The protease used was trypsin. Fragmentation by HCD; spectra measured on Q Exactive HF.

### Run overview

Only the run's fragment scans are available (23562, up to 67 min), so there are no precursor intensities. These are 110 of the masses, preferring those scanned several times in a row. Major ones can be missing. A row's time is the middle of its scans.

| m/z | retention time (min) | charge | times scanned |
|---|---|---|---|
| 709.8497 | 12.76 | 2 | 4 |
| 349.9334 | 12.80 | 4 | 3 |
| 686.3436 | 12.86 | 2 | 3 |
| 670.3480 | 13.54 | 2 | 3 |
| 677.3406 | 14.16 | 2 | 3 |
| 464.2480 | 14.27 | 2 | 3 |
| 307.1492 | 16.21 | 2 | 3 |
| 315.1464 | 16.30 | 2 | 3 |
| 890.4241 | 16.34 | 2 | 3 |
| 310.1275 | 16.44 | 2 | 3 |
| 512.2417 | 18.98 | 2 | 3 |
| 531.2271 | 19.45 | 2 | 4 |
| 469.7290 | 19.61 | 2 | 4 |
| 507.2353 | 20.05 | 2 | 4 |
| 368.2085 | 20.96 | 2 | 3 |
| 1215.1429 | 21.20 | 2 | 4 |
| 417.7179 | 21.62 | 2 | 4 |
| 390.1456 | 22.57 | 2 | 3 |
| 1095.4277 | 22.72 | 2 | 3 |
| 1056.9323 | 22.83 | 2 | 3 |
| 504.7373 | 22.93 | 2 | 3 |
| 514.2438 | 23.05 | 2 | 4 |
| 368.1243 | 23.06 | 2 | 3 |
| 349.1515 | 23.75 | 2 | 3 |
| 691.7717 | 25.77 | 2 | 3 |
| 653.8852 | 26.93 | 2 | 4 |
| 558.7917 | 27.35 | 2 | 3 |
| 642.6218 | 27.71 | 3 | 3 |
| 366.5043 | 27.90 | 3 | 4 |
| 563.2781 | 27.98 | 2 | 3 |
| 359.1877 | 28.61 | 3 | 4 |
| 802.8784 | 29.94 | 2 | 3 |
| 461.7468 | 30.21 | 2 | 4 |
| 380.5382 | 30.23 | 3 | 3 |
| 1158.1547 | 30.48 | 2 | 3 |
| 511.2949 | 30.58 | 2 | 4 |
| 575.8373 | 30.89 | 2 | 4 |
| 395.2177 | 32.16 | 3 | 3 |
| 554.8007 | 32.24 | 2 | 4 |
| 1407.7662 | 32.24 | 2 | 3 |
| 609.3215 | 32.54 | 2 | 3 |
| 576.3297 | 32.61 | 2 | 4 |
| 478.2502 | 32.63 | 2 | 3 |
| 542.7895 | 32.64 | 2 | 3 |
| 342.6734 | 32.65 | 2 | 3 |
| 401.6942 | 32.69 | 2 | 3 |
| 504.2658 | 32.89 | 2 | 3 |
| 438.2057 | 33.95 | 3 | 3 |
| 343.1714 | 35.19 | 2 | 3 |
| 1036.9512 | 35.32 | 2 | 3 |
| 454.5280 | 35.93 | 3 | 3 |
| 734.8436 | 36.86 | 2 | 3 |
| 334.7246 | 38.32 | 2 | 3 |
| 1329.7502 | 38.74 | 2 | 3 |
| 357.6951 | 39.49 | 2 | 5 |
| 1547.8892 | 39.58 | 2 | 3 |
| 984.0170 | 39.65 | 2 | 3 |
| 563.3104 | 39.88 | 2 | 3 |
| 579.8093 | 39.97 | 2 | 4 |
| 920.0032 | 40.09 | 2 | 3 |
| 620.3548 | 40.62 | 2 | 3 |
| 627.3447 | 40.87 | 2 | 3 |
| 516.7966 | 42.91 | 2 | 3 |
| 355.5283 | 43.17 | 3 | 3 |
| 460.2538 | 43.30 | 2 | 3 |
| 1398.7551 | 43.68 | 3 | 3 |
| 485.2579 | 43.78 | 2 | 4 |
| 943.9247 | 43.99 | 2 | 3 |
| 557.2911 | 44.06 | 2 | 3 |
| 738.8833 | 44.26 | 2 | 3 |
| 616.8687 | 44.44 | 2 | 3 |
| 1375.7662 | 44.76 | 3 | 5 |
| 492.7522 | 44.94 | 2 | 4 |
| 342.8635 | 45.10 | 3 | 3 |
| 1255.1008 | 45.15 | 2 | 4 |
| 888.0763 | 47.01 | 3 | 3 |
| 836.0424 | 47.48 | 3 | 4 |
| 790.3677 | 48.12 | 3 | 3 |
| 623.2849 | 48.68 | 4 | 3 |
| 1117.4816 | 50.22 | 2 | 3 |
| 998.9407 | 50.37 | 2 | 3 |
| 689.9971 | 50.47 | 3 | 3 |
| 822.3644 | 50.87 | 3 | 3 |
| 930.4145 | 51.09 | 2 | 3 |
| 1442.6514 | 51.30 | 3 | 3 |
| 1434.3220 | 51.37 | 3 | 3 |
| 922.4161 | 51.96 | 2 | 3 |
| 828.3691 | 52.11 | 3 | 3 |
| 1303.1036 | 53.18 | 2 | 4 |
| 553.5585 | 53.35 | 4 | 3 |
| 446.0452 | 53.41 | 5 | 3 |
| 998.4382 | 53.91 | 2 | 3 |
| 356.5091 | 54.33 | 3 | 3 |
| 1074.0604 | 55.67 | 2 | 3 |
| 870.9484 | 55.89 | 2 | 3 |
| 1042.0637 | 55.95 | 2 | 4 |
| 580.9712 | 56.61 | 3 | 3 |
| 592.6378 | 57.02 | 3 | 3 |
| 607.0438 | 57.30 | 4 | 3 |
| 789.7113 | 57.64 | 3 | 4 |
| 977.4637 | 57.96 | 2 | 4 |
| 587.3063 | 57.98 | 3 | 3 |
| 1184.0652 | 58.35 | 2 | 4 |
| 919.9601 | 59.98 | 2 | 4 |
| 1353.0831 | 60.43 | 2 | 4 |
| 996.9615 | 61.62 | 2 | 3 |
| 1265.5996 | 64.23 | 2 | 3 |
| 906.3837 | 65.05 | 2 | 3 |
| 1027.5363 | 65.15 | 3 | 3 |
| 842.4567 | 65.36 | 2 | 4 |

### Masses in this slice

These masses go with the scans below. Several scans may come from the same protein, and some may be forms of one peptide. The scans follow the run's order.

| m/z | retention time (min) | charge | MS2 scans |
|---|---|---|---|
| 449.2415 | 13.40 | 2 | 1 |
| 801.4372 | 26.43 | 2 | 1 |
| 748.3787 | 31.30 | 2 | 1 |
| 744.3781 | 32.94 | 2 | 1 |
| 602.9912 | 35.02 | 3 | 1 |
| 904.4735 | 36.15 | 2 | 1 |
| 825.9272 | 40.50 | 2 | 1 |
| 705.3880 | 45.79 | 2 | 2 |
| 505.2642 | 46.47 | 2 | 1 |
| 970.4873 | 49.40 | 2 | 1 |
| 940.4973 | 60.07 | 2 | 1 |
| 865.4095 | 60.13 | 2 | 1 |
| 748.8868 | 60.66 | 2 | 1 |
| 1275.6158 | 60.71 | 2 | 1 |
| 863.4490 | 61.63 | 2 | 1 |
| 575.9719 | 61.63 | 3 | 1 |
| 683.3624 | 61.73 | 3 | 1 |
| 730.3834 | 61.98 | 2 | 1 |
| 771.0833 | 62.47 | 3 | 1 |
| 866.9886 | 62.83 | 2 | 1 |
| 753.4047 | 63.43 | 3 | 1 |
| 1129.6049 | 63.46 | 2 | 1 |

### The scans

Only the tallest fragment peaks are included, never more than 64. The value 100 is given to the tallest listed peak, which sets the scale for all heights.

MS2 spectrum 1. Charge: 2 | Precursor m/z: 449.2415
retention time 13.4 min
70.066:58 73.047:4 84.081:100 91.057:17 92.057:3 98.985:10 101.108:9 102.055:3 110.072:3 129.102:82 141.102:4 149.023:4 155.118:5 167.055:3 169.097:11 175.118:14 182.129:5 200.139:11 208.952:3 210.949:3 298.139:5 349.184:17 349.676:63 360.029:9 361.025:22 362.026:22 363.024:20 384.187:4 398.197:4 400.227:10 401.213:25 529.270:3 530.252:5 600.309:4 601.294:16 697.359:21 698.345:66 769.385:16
What each peak is:
m/z 175.118: y1
m/z 401.213: y3
m/z 530.252: y4
m/z 601.294: y5
m/z 698.345: y6
m/z 349.676: y6²⁺
m/z 769.385: y7
m/z 200.139: b2
m/z 384.187: y3-NH3
m/z 182.129: b2-H2O
m/z 101.108: a1
m/z 141.102: AP-CO internal
m/z 169.097: AP internal
m/z 298.139: PAE internal
m/z 70.066: imm. P
m/z 84.081: imm. K-NH3
m/z 102.055: imm. E
Best match: KAPAEPQ(+0.98)R 98%

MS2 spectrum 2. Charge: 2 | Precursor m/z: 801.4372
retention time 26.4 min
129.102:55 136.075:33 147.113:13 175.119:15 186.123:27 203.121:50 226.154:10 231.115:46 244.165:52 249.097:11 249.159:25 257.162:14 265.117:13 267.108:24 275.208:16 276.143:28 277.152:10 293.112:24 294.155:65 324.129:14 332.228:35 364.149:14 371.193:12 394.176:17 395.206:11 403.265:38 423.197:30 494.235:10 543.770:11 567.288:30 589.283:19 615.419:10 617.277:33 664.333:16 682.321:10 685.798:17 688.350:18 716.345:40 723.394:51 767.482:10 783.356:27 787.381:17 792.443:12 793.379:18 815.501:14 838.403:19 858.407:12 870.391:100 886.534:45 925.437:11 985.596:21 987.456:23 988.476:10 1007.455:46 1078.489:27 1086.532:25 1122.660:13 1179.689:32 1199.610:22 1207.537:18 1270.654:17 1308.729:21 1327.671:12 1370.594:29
What each peak is:
m/z 147.113: y1
m/z 275.208: y2
m/z 332.228: y3
m/z 403.265: y4
m/z 615.419: y6
m/z 815.501: y8
m/z 886.534: y9
m/z 985.596: y10
m/z 1122.660: y11
m/z 1179.689: y12
m/z 1308.729: y13
m/z 723.394: y14²⁺
m/z 294.155: b3
m/z 423.197: b4
m/z 617.277: b6
m/z 716.345: b7
m/z 787.381: b8
m/z 987.456: b10
m/z 494.235: b10²⁺
m/z 1086.532: b11
m/z 543.770: b11²⁺
m/z 1199.610: b12
m/z 1270.654: b13
m/z 1327.671: b14
m/z 664.333: b14²⁺
m/z 276.143: b3-H2O
m/z 129.102: a2
m/z 589.283: a6
m/z 688.350: a7
m/z 792.443: parent-H2O²⁺
m/z 186.123: GK internal
m/z 249.097: HE-H2O internal
m/z 257.162: AGK internal
m/z 267.108: HE internal
m/z 324.129: HEG internal
m/z 371.193: VAAE internal
Best match: GVHEGHVAAEVIAGKK 99%

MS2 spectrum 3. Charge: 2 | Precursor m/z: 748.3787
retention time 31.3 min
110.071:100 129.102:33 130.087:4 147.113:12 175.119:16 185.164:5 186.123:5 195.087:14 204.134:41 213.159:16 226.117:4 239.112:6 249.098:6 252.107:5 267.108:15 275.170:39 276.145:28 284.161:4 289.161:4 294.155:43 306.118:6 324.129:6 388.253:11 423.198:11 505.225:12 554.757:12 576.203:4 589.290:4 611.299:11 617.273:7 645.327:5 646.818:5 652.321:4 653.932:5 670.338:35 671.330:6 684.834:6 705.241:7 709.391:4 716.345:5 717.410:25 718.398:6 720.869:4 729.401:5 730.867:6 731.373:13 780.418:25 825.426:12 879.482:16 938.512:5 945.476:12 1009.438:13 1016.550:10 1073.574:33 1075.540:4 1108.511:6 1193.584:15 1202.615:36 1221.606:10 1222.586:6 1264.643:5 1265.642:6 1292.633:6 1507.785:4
Compared with scan 2, this peptide measures about 106.12 Da lighter. Shared peaks include that scan's b3, b4, b6, b7 and y1. Moved by the same mass: that scan's y8 to 709.391 (y7 here), y9 to 780.418 (y8 here), y10 to 879.482 (y9 here), y11 to 1016.550 (y10 here), y12 to 1073.574 (y11 here).
What each peak is:
m/z 147.113: y1
m/z 204.134: y2
m/z 275.170: y3
m/z 388.253: y4
m/z 709.391: y7
m/z 780.418: y8
m/z 879.482: y9
m/z 1016.550: y10
m/z 1073.574: y11
m/z 1202.615: y12
m/z 670.338: y13²⁺
m/z 294.155: b3
m/z 423.198: b4
m/z 617.273: b6
m/z 716.345: b7
m/z 1009.438: b10
m/z 505.225: b10²⁺
m/z 1108.511: b11
m/z 554.757: b11²⁺
m/z 1221.606: b12
m/z 611.299: b12²⁺
m/z 1292.633: b13
m/z 646.818: b13²⁺
m/z 130.087: y1-NH3
m/z 186.123: y2-H2O
m/z 276.145: b3-H2O
m/z 129.102: a2
m/z 1264.643: a13
m/z 185.164: VI-CO internal
m/z 195.087: GH internal
m/z 213.159: VI internal
m/z 239.112: HE-CO internal
m/z 249.098: HE-H2O internal
m/z 267.108: HE internal
m/z 306.118: HEG-H2O internal
m/z 324.129: HEG internal
m/z 110.071: imm. H
m/z 1265.642: a13 13C
Best match: GVHEGHVAAEVIAGK and a sodium ion in place of a proton (+21.982 Da), position not fixed by the fragments 90%

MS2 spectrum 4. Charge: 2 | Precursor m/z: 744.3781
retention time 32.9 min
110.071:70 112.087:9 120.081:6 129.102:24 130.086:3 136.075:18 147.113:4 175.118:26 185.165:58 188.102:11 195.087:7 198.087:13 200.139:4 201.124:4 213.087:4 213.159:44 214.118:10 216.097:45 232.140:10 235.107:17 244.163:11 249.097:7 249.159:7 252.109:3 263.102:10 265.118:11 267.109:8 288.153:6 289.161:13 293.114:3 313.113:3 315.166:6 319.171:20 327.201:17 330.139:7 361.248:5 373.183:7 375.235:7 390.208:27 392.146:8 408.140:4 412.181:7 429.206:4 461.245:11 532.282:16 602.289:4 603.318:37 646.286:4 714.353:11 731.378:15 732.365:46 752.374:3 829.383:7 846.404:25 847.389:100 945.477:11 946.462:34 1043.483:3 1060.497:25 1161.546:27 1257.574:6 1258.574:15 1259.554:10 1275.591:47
What each peak is:
m/z 175.118: y1
m/z 232.140: y2
m/z 319.171: y3
m/z 390.208: y4
m/z 461.245: y5
m/z 532.282: y6
m/z 603.318: y7
m/z 732.365: y8
m/z 847.389: y9
m/z 946.462: y10
m/z 1060.497: y11
m/z 1161.546: y12
m/z 1275.591: y13
m/z 213.159: b2
m/z 327.201: b3
m/z 373.183: y4-NH3
m/z 714.353: y8-H2O
m/z 829.383: y9-H2O
m/z 1043.483: y11-NH3
m/z 1257.574: y13-H2O
m/z 1258.574: y13-NH3
m/z 185.165: a2
m/z 188.102: NT-CO internal
m/z 198.087: NT-H2O internal
m/z 214.118: VN internal
m/z 216.097: NT internal
m/z 315.166: VNT internal
m/z 330.139: NTN internal
m/z 429.206: VNTN internal
m/z 112.087: imm. R-NH3
Best match: LVNTNVDQ(+0.98)AAAASGR 85%; or LVNTN(+0.98)VDQAAAASGR 10%

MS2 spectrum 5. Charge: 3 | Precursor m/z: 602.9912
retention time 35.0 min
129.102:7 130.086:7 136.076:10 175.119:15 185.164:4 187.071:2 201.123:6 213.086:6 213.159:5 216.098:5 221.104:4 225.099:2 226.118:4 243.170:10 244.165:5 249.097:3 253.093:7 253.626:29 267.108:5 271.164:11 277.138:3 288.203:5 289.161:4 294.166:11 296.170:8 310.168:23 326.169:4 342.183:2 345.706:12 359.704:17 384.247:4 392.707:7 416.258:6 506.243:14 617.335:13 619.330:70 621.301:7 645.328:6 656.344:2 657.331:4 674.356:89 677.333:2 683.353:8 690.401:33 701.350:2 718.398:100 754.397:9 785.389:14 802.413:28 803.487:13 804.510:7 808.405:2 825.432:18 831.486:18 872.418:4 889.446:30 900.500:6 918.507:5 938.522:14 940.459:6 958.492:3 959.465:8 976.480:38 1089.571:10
What each peak is:
m/z 175.119: y1
m/z 288.203: y2
m/z 416.258: y3
m/z 617.335: y5
m/z 674.356: y6
m/z 802.413: y7
m/z 889.446: y8
m/z 976.480: y9
m/z 1089.571: y10
m/z 294.166: b2
m/z 506.243: b4
m/z 253.626: b4²⁺
m/z 619.330: b5
m/z 310.168: b5²⁺
m/z 718.398: b6
m/z 359.704: b6²⁺
m/z 831.486: b7
m/z 918.507: b8
m/z 656.344: y6-H2O
m/z 657.331: y6-NH3
m/z 785.389: y7-NH3
m/z 392.707: y7-H2O²⁺
m/z 872.418: y8-NH3
m/z 277.138: b2-NH3
m/z 900.500: b8-H2O
m/z 808.405: b15-NH3²⁺
m/z 690.401: a6
m/z 803.487: a7
m/z 185.164: LV-CO internal
m/z 201.123: IS internal
m/z 213.086: PD internal
m/z 213.159: LV internal
m/z 216.098: SQ internal
m/z 326.169: PDL internal
Best match: RHPDLVISSQGSNQLR 99%

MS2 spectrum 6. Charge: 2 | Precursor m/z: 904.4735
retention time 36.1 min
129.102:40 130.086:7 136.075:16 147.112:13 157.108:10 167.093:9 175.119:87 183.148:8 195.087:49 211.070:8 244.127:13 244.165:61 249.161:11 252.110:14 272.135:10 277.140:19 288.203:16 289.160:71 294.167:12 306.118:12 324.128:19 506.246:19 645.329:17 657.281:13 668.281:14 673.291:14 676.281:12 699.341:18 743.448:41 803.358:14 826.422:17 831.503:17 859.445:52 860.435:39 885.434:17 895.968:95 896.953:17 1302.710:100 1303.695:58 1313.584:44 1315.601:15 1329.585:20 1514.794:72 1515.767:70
Relative to scan 5, this peptide measures about 0.98 Da heavier. Shared peaks include scan 5's b2, b4, y1 and y2.
What each peak is:
m/z 175.119: y1
m/z 288.203: y2
m/z 1302.710: y12
m/z 826.422: y15²⁺
m/z 294.167: b2
m/z 506.246: b4
m/z 157.108: y1-H2O
m/z 277.140: b2-NH3
m/z 895.968: parent-NH3²⁺
Best match: RHPDLVISSQGSNQ(+0.98)LR 55%; or RHPDLVISSQ(+0.98)GSNQLR 30%

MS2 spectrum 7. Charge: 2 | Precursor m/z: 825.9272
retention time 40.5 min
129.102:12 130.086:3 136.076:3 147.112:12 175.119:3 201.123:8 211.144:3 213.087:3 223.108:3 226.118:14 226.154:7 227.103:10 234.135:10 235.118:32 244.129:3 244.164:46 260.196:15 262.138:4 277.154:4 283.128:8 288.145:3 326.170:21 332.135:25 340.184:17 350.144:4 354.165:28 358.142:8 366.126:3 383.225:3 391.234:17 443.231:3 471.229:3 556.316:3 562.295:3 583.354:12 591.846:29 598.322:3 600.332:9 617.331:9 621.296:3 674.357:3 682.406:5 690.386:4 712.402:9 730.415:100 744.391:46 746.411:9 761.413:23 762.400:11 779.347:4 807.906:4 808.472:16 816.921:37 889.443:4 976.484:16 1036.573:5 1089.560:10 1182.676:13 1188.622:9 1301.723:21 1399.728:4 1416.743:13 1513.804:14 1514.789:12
Relative to scan 5, the neutral mass is about 156.11 Da lighter. The peaks in common include that scan's y1, y5, y6, y8, y9 and y10. Shifted by that mass: that scan's b6 to 562.295 (b5 here), b8 to 762.400 (b7 here).
What each peak is:
m/z 175.119: y1
m/z 617.331: y5
m/z 674.357: y6
m/z 889.443: y8
m/z 976.484: y9
m/z 1089.560: y10
m/z 1188.622: y11
m/z 1301.723: y12
m/z 1416.743: y13
m/z 1513.804: y14
m/z 235.118: b2
m/z 350.144: b3
m/z 562.295: b5
m/z 762.400: b7
m/z 1399.728: y13-NH3
m/z 332.135: b3-H2O
m/z 744.391: b7-H2O
m/z 816.921: parent-H2O²⁺
m/z 326.170: PDL internal
Best match: HPDLVISSQGSNQLR 99%

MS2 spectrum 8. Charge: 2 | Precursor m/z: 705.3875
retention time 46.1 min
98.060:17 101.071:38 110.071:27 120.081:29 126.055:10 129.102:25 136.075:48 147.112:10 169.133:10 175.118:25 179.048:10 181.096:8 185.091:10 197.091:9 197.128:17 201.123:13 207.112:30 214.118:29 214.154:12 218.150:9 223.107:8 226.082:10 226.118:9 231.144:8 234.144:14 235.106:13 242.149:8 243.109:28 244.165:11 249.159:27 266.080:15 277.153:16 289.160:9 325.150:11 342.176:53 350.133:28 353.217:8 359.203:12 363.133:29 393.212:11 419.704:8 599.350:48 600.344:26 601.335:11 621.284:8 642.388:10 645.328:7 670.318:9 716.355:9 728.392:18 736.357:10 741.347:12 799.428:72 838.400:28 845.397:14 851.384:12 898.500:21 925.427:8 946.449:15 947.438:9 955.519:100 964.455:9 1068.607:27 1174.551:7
What each peak is:
m/z 175.118: y1
m/z 599.350: y5
m/z 728.392: y6
m/z 799.428: y7
m/z 898.500: y8
m/z 955.519: y9
m/z 1068.607: y10
m/z 214.118: b2
m/z 342.176: b3
m/z 197.091: b2-NH3
m/z 325.150: b3-NH3
m/z 101.071: imm. Q
Best match: VNQLGVAEPVVQ(+0.98)R 95%

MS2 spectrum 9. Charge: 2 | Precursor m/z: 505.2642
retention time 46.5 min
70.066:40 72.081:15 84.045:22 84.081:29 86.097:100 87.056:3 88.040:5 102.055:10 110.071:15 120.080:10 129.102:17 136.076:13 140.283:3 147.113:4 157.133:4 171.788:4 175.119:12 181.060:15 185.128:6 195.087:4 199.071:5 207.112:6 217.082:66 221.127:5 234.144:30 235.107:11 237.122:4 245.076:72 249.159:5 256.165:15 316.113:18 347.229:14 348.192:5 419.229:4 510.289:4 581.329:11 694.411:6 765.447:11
What each peak is:
m/z 147.113: y1
m/z 234.144: y2
m/z 347.229: y3
m/z 510.289: y4
m/z 581.329: y5
m/z 694.411: y6
m/z 765.447: y7
m/z 245.076: b2
m/z 316.113: b3
m/z 129.102: y1-H2O
m/z 88.040: a1
m/z 217.082: a2
m/z 157.133: AI-CO internal
m/z 185.128: AI internal
m/z 207.112: AY-CO internal
m/z 235.107: AY internal
m/z 256.165: AIA internal
m/z 348.192: IAY internal
m/z 419.229: AIAY internal
m/z 84.045: imm. E-H2O
m/z 84.081: imm. K-NH3
m/z 86.097: imm. L/I
m/z 102.055: imm. E
m/z 136.076: imm. Y
Best match: DEAIAYLSK 99%

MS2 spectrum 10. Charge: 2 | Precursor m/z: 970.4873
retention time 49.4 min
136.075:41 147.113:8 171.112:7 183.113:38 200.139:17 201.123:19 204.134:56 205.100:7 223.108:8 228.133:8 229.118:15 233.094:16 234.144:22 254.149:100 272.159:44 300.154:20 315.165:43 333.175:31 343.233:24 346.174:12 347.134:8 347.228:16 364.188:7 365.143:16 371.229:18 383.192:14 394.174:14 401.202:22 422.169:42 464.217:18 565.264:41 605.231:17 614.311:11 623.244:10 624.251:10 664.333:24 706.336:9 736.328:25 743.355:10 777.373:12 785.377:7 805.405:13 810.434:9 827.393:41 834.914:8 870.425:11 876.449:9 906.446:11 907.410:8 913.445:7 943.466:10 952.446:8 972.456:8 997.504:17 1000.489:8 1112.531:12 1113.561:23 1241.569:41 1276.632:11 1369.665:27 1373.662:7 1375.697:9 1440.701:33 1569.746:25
What each peak is:
m/z 147.113: y1
m/z 204.134: y2
m/z 333.175: y3
m/z 464.217: y4
m/z 565.264: y5
m/z 664.333: y6
m/z 827.393: y7
m/z 997.504: y9
m/z 1112.531: y10
m/z 1241.569: y11
m/z 1369.665: y12
m/z 1440.701: y13
m/z 1569.746: y14
m/z 785.377: y14²⁺
m/z 834.914: y15²⁺
m/z 870.425: y16²⁺
m/z 201.123: b2
m/z 272.159: b3
m/z 371.229: b4
m/z 943.466: b9
m/z 1000.489: b10
m/z 1276.632: b12
m/z 1375.697: b13
m/z 315.165: y3-H2O
m/z 183.113: b2-H2O
m/z 254.149: b3-H2O
m/z 810.434: b8-H2O
m/z 343.233: a4
m/z 171.112: AV internal
m/z 200.139: AK internal
m/z 205.100: TM-CO internal
m/z 229.118: VE internal
m/z 233.094: TM internal
m/z 300.154: AVE internal
m/z 346.174: YVT-H2O internal
m/z 364.188: YVT internal
m/z 401.202: TAVE internal
m/z 136.075: imm. Y
Best match: VTAVEAKEDGIYVTMEGK 99%

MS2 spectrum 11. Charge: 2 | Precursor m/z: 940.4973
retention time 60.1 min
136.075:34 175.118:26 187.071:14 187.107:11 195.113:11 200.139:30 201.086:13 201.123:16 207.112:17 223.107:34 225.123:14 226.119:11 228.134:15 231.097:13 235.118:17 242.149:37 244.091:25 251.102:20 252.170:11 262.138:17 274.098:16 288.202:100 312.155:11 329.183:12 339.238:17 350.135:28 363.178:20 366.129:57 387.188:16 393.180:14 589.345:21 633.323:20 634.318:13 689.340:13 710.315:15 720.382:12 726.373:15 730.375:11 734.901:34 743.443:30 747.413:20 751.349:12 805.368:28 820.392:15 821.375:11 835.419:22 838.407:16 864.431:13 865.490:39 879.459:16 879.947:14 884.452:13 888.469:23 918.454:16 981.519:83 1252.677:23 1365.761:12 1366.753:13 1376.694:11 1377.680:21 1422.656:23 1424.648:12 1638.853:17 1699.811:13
What each peak is:
m/z 262.138: y2
m/z 393.180: y3
m/z 747.413: y6
m/z 884.452: y7
m/z 981.519: y8
m/z 1252.677: y11
m/z 1365.761: y12
m/z 1638.853: y15
m/z 242.149: b2
m/z 329.183: b3
m/z 730.375: y6-NH3
m/z 225.123: b2-NH3
m/z 312.155: b3-NH3
m/z 363.178: PHQ internal
m/z 387.188: SGEL internal
m/z 589.345: PHQLI internal
m/z 720.382: PHQLIM internal
m/z 1366.753: y12 13C
Best match: IQSGELSAIPHQLIMDK 99%

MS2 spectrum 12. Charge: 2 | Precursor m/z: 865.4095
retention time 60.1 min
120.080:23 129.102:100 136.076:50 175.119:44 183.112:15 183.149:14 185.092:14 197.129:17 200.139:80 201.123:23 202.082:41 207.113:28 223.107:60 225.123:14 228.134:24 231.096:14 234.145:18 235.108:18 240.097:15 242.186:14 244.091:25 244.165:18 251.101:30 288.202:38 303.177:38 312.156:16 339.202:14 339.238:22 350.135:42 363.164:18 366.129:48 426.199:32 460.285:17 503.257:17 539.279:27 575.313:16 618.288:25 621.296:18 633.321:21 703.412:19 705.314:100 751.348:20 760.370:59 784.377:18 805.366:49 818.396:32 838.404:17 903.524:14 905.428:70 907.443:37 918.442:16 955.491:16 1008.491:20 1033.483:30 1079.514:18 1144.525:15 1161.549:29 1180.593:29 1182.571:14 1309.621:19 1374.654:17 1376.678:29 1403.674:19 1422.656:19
What each peak is:
m/z 175.119: y1
m/z 760.370: y7
m/z 907.443: y8
m/z 1008.491: y9
m/z 1079.514: y10
m/z 1180.593: y11
m/z 1309.621: y12
m/z 805.366: b8-H2O
m/z 120.080: imm. F
m/z 136.076: imm. Y
Best match: GISYETATFPW(+15.99)AASGR 35%; or GISYETATFP(+15.99)WAASGR 5%

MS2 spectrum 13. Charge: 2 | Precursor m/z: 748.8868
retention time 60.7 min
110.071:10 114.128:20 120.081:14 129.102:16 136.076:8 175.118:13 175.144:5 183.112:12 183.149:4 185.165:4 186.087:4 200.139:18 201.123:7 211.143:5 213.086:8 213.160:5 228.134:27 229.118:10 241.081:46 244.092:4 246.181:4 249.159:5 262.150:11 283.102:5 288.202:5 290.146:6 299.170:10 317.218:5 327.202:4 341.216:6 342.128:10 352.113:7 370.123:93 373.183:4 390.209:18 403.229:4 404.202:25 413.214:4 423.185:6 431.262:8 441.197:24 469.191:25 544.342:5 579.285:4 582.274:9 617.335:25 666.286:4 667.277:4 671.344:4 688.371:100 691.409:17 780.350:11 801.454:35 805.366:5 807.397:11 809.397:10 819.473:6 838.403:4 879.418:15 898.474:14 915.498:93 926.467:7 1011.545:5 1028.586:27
What each peak is:
m/z 175.118: y1
m/z 262.150: y2
m/z 390.209: y3
m/z 617.335: y5
m/z 688.371: y6
m/z 801.454: y7
m/z 915.498: y8
m/z 1028.586: y9
m/z 241.081: b2
m/z 370.123: b3
m/z 469.191: b4
m/z 582.274: b5
m/z 809.397: b7
m/z 373.183: y3-NH3
m/z 671.344: y6-NH3
m/z 898.474: y8-NH3
m/z 1011.545: y9-NH3
m/z 352.113: b3-H2O
m/z 213.086: a2
m/z 342.128: a3
m/z 441.197: a4
m/z 185.165: VI-CO internal
m/z 186.087: AN internal
m/z 200.139: IN-CO internal
m/z 201.123: EV-CO internal
m/z 213.160: VI internal
m/z 228.134: IN internal
m/z 229.118: EV internal
m/z 299.170: NIA internal
m/z 327.202: VIN internal
m/z 341.216: INI internal
m/z 413.214: NIAN internal
Best match: (-17.03)-QEEVINIANIQSR 99%

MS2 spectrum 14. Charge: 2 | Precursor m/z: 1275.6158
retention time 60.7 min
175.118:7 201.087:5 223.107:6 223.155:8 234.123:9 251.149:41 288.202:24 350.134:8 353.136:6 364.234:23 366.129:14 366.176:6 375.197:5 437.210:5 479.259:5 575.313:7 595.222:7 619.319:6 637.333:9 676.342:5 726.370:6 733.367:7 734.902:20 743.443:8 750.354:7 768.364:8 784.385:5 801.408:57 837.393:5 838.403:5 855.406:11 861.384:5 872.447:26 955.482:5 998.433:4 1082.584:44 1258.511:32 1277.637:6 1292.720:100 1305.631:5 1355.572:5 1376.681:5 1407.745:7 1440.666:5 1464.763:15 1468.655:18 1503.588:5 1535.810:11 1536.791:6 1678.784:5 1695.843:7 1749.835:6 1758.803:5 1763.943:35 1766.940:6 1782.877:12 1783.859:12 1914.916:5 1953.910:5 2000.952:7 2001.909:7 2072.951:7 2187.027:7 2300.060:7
What each peak is:
m/z 175.118: y1
m/z 375.197: y3
m/z 575.313: y5
m/z 801.408: y7
m/z 872.447: y8
m/z 1082.584: y10
m/z 1292.720: y12
m/z 1407.745: y13
m/z 1464.763: y14
m/z 1535.810: y15
m/z 1695.843: y16
m/z 1782.877: y17
m/z 2000.952: y19
m/z 2187.027: y21
m/z 2300.060: y22
m/z 251.149: b2
m/z 364.234: b3
m/z 479.259: b4
m/z 637.333: b6
m/z 768.364: b7
m/z 855.406: b8
m/z 1258.511: b12
m/z 1355.572: b13
m/z 1468.655: b14
m/z 1678.784: b16
m/z 1749.835: b17
m/z 784.385: y7-NH3
m/z 619.319: b6-H2O
m/z 750.354: b7-H2O
m/z 837.393: b8-H2O
m/z 223.155: a2
m/z 1440.666: a14
m/z 201.087: AE internal
m/z 366.176: HLD internal
m/z 437.210: HLDA internal
m/z 838.403: b8-H2O 13C
Best match: IHLDASMSC(+57.02)AGDPIPLAPETVAER 99%

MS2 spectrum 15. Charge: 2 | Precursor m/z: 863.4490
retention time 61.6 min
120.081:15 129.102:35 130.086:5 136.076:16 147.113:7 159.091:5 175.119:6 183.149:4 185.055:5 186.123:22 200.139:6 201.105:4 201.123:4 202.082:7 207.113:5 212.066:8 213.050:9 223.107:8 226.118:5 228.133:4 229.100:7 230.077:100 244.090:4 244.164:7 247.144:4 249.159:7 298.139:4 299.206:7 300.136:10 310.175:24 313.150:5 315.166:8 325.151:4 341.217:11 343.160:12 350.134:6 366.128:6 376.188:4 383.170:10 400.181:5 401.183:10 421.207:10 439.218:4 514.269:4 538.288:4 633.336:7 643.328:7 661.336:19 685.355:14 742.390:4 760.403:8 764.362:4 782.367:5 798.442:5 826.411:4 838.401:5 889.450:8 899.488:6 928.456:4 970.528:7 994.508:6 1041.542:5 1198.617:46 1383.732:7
What each peak is:
m/z 147.113: y1
m/z 310.175: y2
m/z 439.218: y3
m/z 538.288: y4
m/z 685.355: y5
m/z 798.442: y6
m/z 899.488: y7
m/z 970.528: y8
m/z 1198.617: y10
m/z 1383.732: y12
m/z 230.077: b2
m/z 343.160: b3
m/z 400.181: b4
m/z 928.456: b9
m/z 1041.542: b10
m/z 129.102: y1-H2O
m/z 130.086: y1-NH3
m/z 421.207: y3-H2O
m/z 212.066: b2-H2O
m/z 213.050: b2-NH3
m/z 325.151: b3-H2O
m/z 202.082: a2
m/z 315.166: a3
m/z 186.123: GK internal
m/z 200.139: NI-CO internal
m/z 201.105: PM-CO internal
m/z 228.133: NI internal
m/z 229.100: PM internal
m/z 247.144: FV internal
m/z 299.206: IGK internal
m/z 300.136: PMA internal
m/z 376.188: FVE internal
m/z 401.183: PMAT internal
m/z 514.269: PMATL internal
m/z 661.336: PMATLF internal
m/z 120.081: imm. F
m/z 136.076: imm. Y
Best match: DNIGKPMATLFVEYK 99%

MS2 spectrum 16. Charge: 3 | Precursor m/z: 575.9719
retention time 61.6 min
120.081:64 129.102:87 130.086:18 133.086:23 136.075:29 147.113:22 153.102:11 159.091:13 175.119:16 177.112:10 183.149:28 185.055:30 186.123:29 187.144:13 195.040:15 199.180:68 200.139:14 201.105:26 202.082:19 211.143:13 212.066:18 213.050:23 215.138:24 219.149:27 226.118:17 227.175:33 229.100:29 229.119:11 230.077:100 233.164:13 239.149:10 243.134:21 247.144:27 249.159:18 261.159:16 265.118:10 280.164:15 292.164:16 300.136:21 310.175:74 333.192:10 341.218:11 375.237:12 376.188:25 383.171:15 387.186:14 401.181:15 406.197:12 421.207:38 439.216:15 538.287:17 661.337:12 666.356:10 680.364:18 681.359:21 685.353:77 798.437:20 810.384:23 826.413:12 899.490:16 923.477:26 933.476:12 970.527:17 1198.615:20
Same neutral mass as scan 15, in a different charge state and at about the same time. Recurring here: that scan's y2, y3, y4, y5, y6, y7, y8 and y10.
What each peak is:
m/z 147.113: y1
m/z 310.175: y2
m/z 439.216: y3
m/z 538.287: y4
m/z 685.353: y5
m/z 798.437: y6
m/z 899.490: y7
m/z 970.527: y8
m/z 1198.615: y10
m/z 230.077: b2
m/z 129.102: y1-H2O
m/z 130.086: y1-NH3
m/z 292.164: y2-H2O
m/z 421.207: y3-H2O
m/z 212.066: b2-H2O
m/z 213.050: b2-NH3
m/z 810.384: b8-NH3
m/z 202.082: a2
m/z 300.136: PMA internal
m/z 376.188: FVE internal
m/z 661.337: PMATLF internal
m/z 120.081: imm. F
m/z 136.075: imm. Y
Best match: DNIGKPMATLFVEYK 90%

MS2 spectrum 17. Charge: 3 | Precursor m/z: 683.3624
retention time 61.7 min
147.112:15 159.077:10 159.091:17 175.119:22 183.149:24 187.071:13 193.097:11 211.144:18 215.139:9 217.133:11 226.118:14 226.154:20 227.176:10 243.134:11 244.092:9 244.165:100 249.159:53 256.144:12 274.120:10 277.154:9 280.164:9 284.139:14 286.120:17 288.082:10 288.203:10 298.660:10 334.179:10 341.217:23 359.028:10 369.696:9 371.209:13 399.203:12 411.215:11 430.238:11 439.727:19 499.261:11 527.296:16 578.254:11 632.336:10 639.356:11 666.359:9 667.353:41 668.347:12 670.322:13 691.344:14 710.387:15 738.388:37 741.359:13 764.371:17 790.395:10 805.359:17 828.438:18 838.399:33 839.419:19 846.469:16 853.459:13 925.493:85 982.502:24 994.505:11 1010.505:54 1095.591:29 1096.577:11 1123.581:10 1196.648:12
What each peak is:
m/z 147.112: y1
m/z 244.165: y2
m/z 527.296: y4
m/z 828.438: y7
m/z 925.493: y8
m/z 1095.591: y10
m/z 499.261: b5
m/z 298.660: b6²⁺
m/z 667.353: b7
m/z 334.179: b7²⁺
m/z 738.388: b8
m/z 369.696: b8²⁺
m/z 1010.505: b12
m/z 1123.581: b13
m/z 226.154: y2-H2O
m/z 411.215: b9-H2O²⁺
m/z 439.727: b10-H2O²⁺
m/z 639.356: a7
m/z 710.387: a8
m/z 982.502: a12
m/z 159.077: TG internal
m/z 183.149: IP-CO internal
m/z 211.144: IP internal
m/z 256.144: PW-CO internal
m/z 284.139: PW internal
m/z 286.120: PGM internal
m/z 399.203: IPGM internal
m/z 159.091: imm. W
Best match: RAEAAPAATGGGIPGMLPWPK 99%

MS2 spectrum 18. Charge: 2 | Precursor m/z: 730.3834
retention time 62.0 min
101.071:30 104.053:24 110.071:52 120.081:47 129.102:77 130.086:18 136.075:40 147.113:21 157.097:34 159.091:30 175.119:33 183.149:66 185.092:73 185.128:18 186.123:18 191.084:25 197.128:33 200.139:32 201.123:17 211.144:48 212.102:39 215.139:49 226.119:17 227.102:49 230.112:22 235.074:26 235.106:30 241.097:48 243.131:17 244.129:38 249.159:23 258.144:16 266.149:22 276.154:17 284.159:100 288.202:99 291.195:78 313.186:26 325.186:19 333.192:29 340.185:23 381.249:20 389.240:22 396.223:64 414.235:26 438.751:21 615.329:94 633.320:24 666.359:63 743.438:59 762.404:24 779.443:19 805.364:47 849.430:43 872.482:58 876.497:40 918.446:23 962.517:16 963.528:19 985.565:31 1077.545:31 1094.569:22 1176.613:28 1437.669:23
What each peak is:
m/z 147.113: y1
m/z 276.154: y2
m/z 389.240: y3
m/z 615.329: y5
m/z 762.404: y6
m/z 849.430: y7
m/z 962.517: y8
m/z 1077.545: y9
m/z 1176.613: y10
m/z 185.092: b2
m/z 284.159: b3
m/z 129.102: y1-H2O
m/z 130.086: y1-NH3
m/z 258.144: y2-H2O
m/z 266.149: b3-H2O
m/z 157.097: a2
m/z 340.185: PEI internal
m/z 120.081: imm. F
m/z 963.528: y8 13C
Best match: SPVVDISFPEIEK 99%

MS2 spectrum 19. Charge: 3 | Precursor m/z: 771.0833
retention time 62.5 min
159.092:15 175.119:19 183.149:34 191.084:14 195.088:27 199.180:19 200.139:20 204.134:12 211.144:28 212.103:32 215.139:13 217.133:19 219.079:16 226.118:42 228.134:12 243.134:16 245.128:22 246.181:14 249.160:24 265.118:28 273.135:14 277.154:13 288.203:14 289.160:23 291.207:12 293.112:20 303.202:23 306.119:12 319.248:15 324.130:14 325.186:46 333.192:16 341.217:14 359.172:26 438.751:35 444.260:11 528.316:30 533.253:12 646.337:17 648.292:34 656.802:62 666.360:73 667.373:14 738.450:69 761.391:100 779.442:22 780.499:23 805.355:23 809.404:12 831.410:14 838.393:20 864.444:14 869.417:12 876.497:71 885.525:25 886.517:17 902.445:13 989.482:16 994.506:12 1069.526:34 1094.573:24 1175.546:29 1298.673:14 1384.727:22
What each peak is:
m/z 204.134: y2
m/z 303.202: y3
m/z 528.316: y5
m/z 738.450: y7
m/z 885.525: y8
m/z 249.160: b5²⁺
m/z 780.499: b8
m/z 1298.673: b13
Best match: KPGLTLGIGC(+57.02)ETAQFPLPQVGK 90%

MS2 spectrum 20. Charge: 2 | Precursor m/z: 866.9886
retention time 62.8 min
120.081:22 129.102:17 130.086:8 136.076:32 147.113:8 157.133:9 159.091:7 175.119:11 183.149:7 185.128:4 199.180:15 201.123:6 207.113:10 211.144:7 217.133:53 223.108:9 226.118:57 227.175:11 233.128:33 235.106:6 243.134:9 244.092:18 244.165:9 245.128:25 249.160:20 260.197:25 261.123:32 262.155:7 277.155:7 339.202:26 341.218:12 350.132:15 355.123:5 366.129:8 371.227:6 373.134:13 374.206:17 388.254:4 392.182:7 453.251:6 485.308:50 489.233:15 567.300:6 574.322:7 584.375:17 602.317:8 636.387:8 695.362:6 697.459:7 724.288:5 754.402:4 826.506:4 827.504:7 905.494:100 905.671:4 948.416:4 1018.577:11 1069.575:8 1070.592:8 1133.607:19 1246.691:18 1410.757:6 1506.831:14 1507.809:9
What each peak is:
m/z 175.119: y1
m/z 567.300: y5
m/z 695.362: y6
m/z 905.494: y8
m/z 453.251: y8²⁺
m/z 1018.577: y9
m/z 1133.607: y10
m/z 1246.691: y11
m/z 227.175: b2
m/z 199.180: a2
m/z 339.202: PLQ internal
m/z 374.206: LPY internal
m/z 392.182: YLD internal
m/z 489.233: PYLD internal
m/z 602.317: PYLDI internal
m/z 136.076: imm. Y
Best match: ILPYLDIPLQHASPR 99%

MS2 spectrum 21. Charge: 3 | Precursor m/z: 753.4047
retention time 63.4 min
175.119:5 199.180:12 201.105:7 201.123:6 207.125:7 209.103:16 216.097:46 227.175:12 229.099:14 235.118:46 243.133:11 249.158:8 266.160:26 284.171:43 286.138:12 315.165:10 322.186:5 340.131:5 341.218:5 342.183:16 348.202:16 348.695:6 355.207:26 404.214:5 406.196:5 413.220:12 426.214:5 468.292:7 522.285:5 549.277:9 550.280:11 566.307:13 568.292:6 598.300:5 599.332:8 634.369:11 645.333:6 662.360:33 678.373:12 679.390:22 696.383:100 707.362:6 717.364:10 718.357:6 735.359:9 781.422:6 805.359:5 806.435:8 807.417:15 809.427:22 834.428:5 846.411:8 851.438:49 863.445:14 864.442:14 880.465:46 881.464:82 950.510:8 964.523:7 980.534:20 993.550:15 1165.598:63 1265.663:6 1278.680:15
What each peak is:
m/z 284.171: y2
m/z 355.207: y3
m/z 468.292: y4
m/z 599.332: y5
m/z 696.383: y6
m/z 348.695: y6²⁺
m/z 881.464: y8
m/z 980.534: y9
m/z 1265.663: y12
m/z 216.097: b2
m/z 315.165: b3
m/z 549.277: b5
m/z 662.360: b6
m/z 809.427: b7
m/z 880.465: b8
m/z 993.550: b9
m/z 1165.598: b11
m/z 1278.680: b12
m/z 266.160: y2-H2O
m/z 807.417: y7-NH3
m/z 404.214: y7-NH3²⁺
m/z 864.442: y8-NH3
m/z 645.333: b6-NH3
m/z 863.445: b8-NH3
m/z 634.369: a6
m/z 201.105: PM-CO internal
m/z 207.125: PH-CO internal
m/z 209.103: AH internal
m/z 229.099: PM internal
m/z 235.118: PH internal
m/z 286.138: IGD internal
m/z 322.186: LAH internal
m/z 342.183: PML internal
m/z 348.202: PHI internal
m/z 413.220: PMLA internal
m/z 550.280: PMLAH internal
m/z 566.307: PHIFA internal
m/z 679.390: PHIFAI internal
Best match: TNVPHIFAIGDIVGQPMLAHK 99%

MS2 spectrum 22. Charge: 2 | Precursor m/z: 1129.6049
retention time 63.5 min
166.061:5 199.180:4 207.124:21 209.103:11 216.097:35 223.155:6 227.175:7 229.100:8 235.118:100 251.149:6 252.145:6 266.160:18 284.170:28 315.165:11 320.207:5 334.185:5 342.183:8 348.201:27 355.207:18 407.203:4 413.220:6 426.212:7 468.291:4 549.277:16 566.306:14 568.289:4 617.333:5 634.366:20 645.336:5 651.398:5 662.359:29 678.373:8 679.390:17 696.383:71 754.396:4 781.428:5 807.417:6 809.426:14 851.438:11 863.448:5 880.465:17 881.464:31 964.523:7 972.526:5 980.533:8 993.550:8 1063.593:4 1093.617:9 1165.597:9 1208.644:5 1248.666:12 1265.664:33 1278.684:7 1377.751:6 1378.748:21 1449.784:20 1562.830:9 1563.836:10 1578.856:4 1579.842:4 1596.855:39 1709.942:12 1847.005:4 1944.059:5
The same neutral mass as scan 21, at another charge and at about the same time. Recurring here: scan 21's b12, y2, y3, y4, y6, y8, y9 and y12.
What each peak is:
m/z 284.170: y2
m/z 355.207: y3
m/z 468.291: y4
m/z 696.383: y6
m/z 881.464: y8
m/z 980.533: y9
m/z 1093.617: y10
m/z 1208.644: y11
m/z 1265.664: y12
m/z 1378.748: y13
m/z 1449.784: y14
m/z 1596.855: y15
m/z 1709.942: y16
m/z 1847.005: y17
m/z 1944.059: y18
m/z 972.526: y18²⁺
m/z 216.097: b2
m/z 315.165: b3
m/z 549.277: b5
m/z 662.359: b6
m/z 809.426: b7
m/z 880.465: b8
m/z 993.550: b9
m/z 1165.597: b11
m/z 1278.684: b12
m/z 1377.751: b13
m/z 1562.830: b15
m/z 266.160: y2-H2O
m/z 807.417: y7-NH3
m/z 1578.856: y15-H2O
m/z 645.336: b6-NH3
m/z 634.366: a6
m/z 781.428: a7
m/z 207.124: PH-CO internal
m/z 209.103: AH internal
m/z 223.155: HI-CO internal
m/z 229.100: PM internal
m/z 235.118: PH internal
m/z 251.149: HI internal
m/z 334.185: VPH internal
m/z 342.183: PML internal
m/z 348.201: PHI internal
m/z 413.220: PMLA internal
m/z 566.306: PHIFA internal
m/z 679.390: PHIFAI internal
m/z 1563.836: b15 13C
Best match: TNVPHIFAIGDIVGQPMLAHK 99%

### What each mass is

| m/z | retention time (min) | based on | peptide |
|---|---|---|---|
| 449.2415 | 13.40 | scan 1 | KAPAEPQ(+0.98)R |
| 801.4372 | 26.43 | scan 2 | GVHEGHVAAEVIAGKK |
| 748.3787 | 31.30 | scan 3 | GVHEGHVAAEVIAGK with a sodium ion in place of a proton (+21.982 Da); the site is not settled |
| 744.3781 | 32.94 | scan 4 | LVNTNVDQ(+0.98)AAAASGR (site uncertain) |
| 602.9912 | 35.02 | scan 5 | RHPDLVISSQGSNQLR |
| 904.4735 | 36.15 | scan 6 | RHPDLVISSQGSNQ(+0.98)LR (uncertain) |
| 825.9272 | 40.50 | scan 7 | HPDLVISSQGSNQLR |
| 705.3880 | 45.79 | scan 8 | VNQLGVAEPVVQ(+0.98)R |
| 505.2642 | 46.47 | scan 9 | DEAIAYLSK |
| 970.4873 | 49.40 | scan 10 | VTAVEAKEDGIYVTMEGK |
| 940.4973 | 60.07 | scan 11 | IQSGELSAIPHQLIMDK |
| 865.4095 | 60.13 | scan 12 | GISYETATFPW(+15.99)AASGR (only a guess) |
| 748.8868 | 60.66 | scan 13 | (-17.03)-QEEVINIANIQSR |
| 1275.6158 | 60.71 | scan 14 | IHLDASMSC(+57.02)AGDPIPLAPETVAER |
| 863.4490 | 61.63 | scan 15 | DNIGKPMATLFVEYK |
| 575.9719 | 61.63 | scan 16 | DNIGKPMATLFVEYK |
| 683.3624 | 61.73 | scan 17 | RAEAAPAATGGGIPGMLPWPK |
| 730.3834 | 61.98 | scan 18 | SPVVDISFPEIEK |
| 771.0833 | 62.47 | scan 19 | KPGLTLGIGC(+57.02)ETAQFPLPQVGK |
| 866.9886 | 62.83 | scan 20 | ILPYLDIPLQHASPR |
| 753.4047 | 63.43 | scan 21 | TNVPHIFAIGDIVGQPMLAHK |
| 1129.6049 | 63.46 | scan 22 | TNVPHIFAIGDIVGQPMLAHK |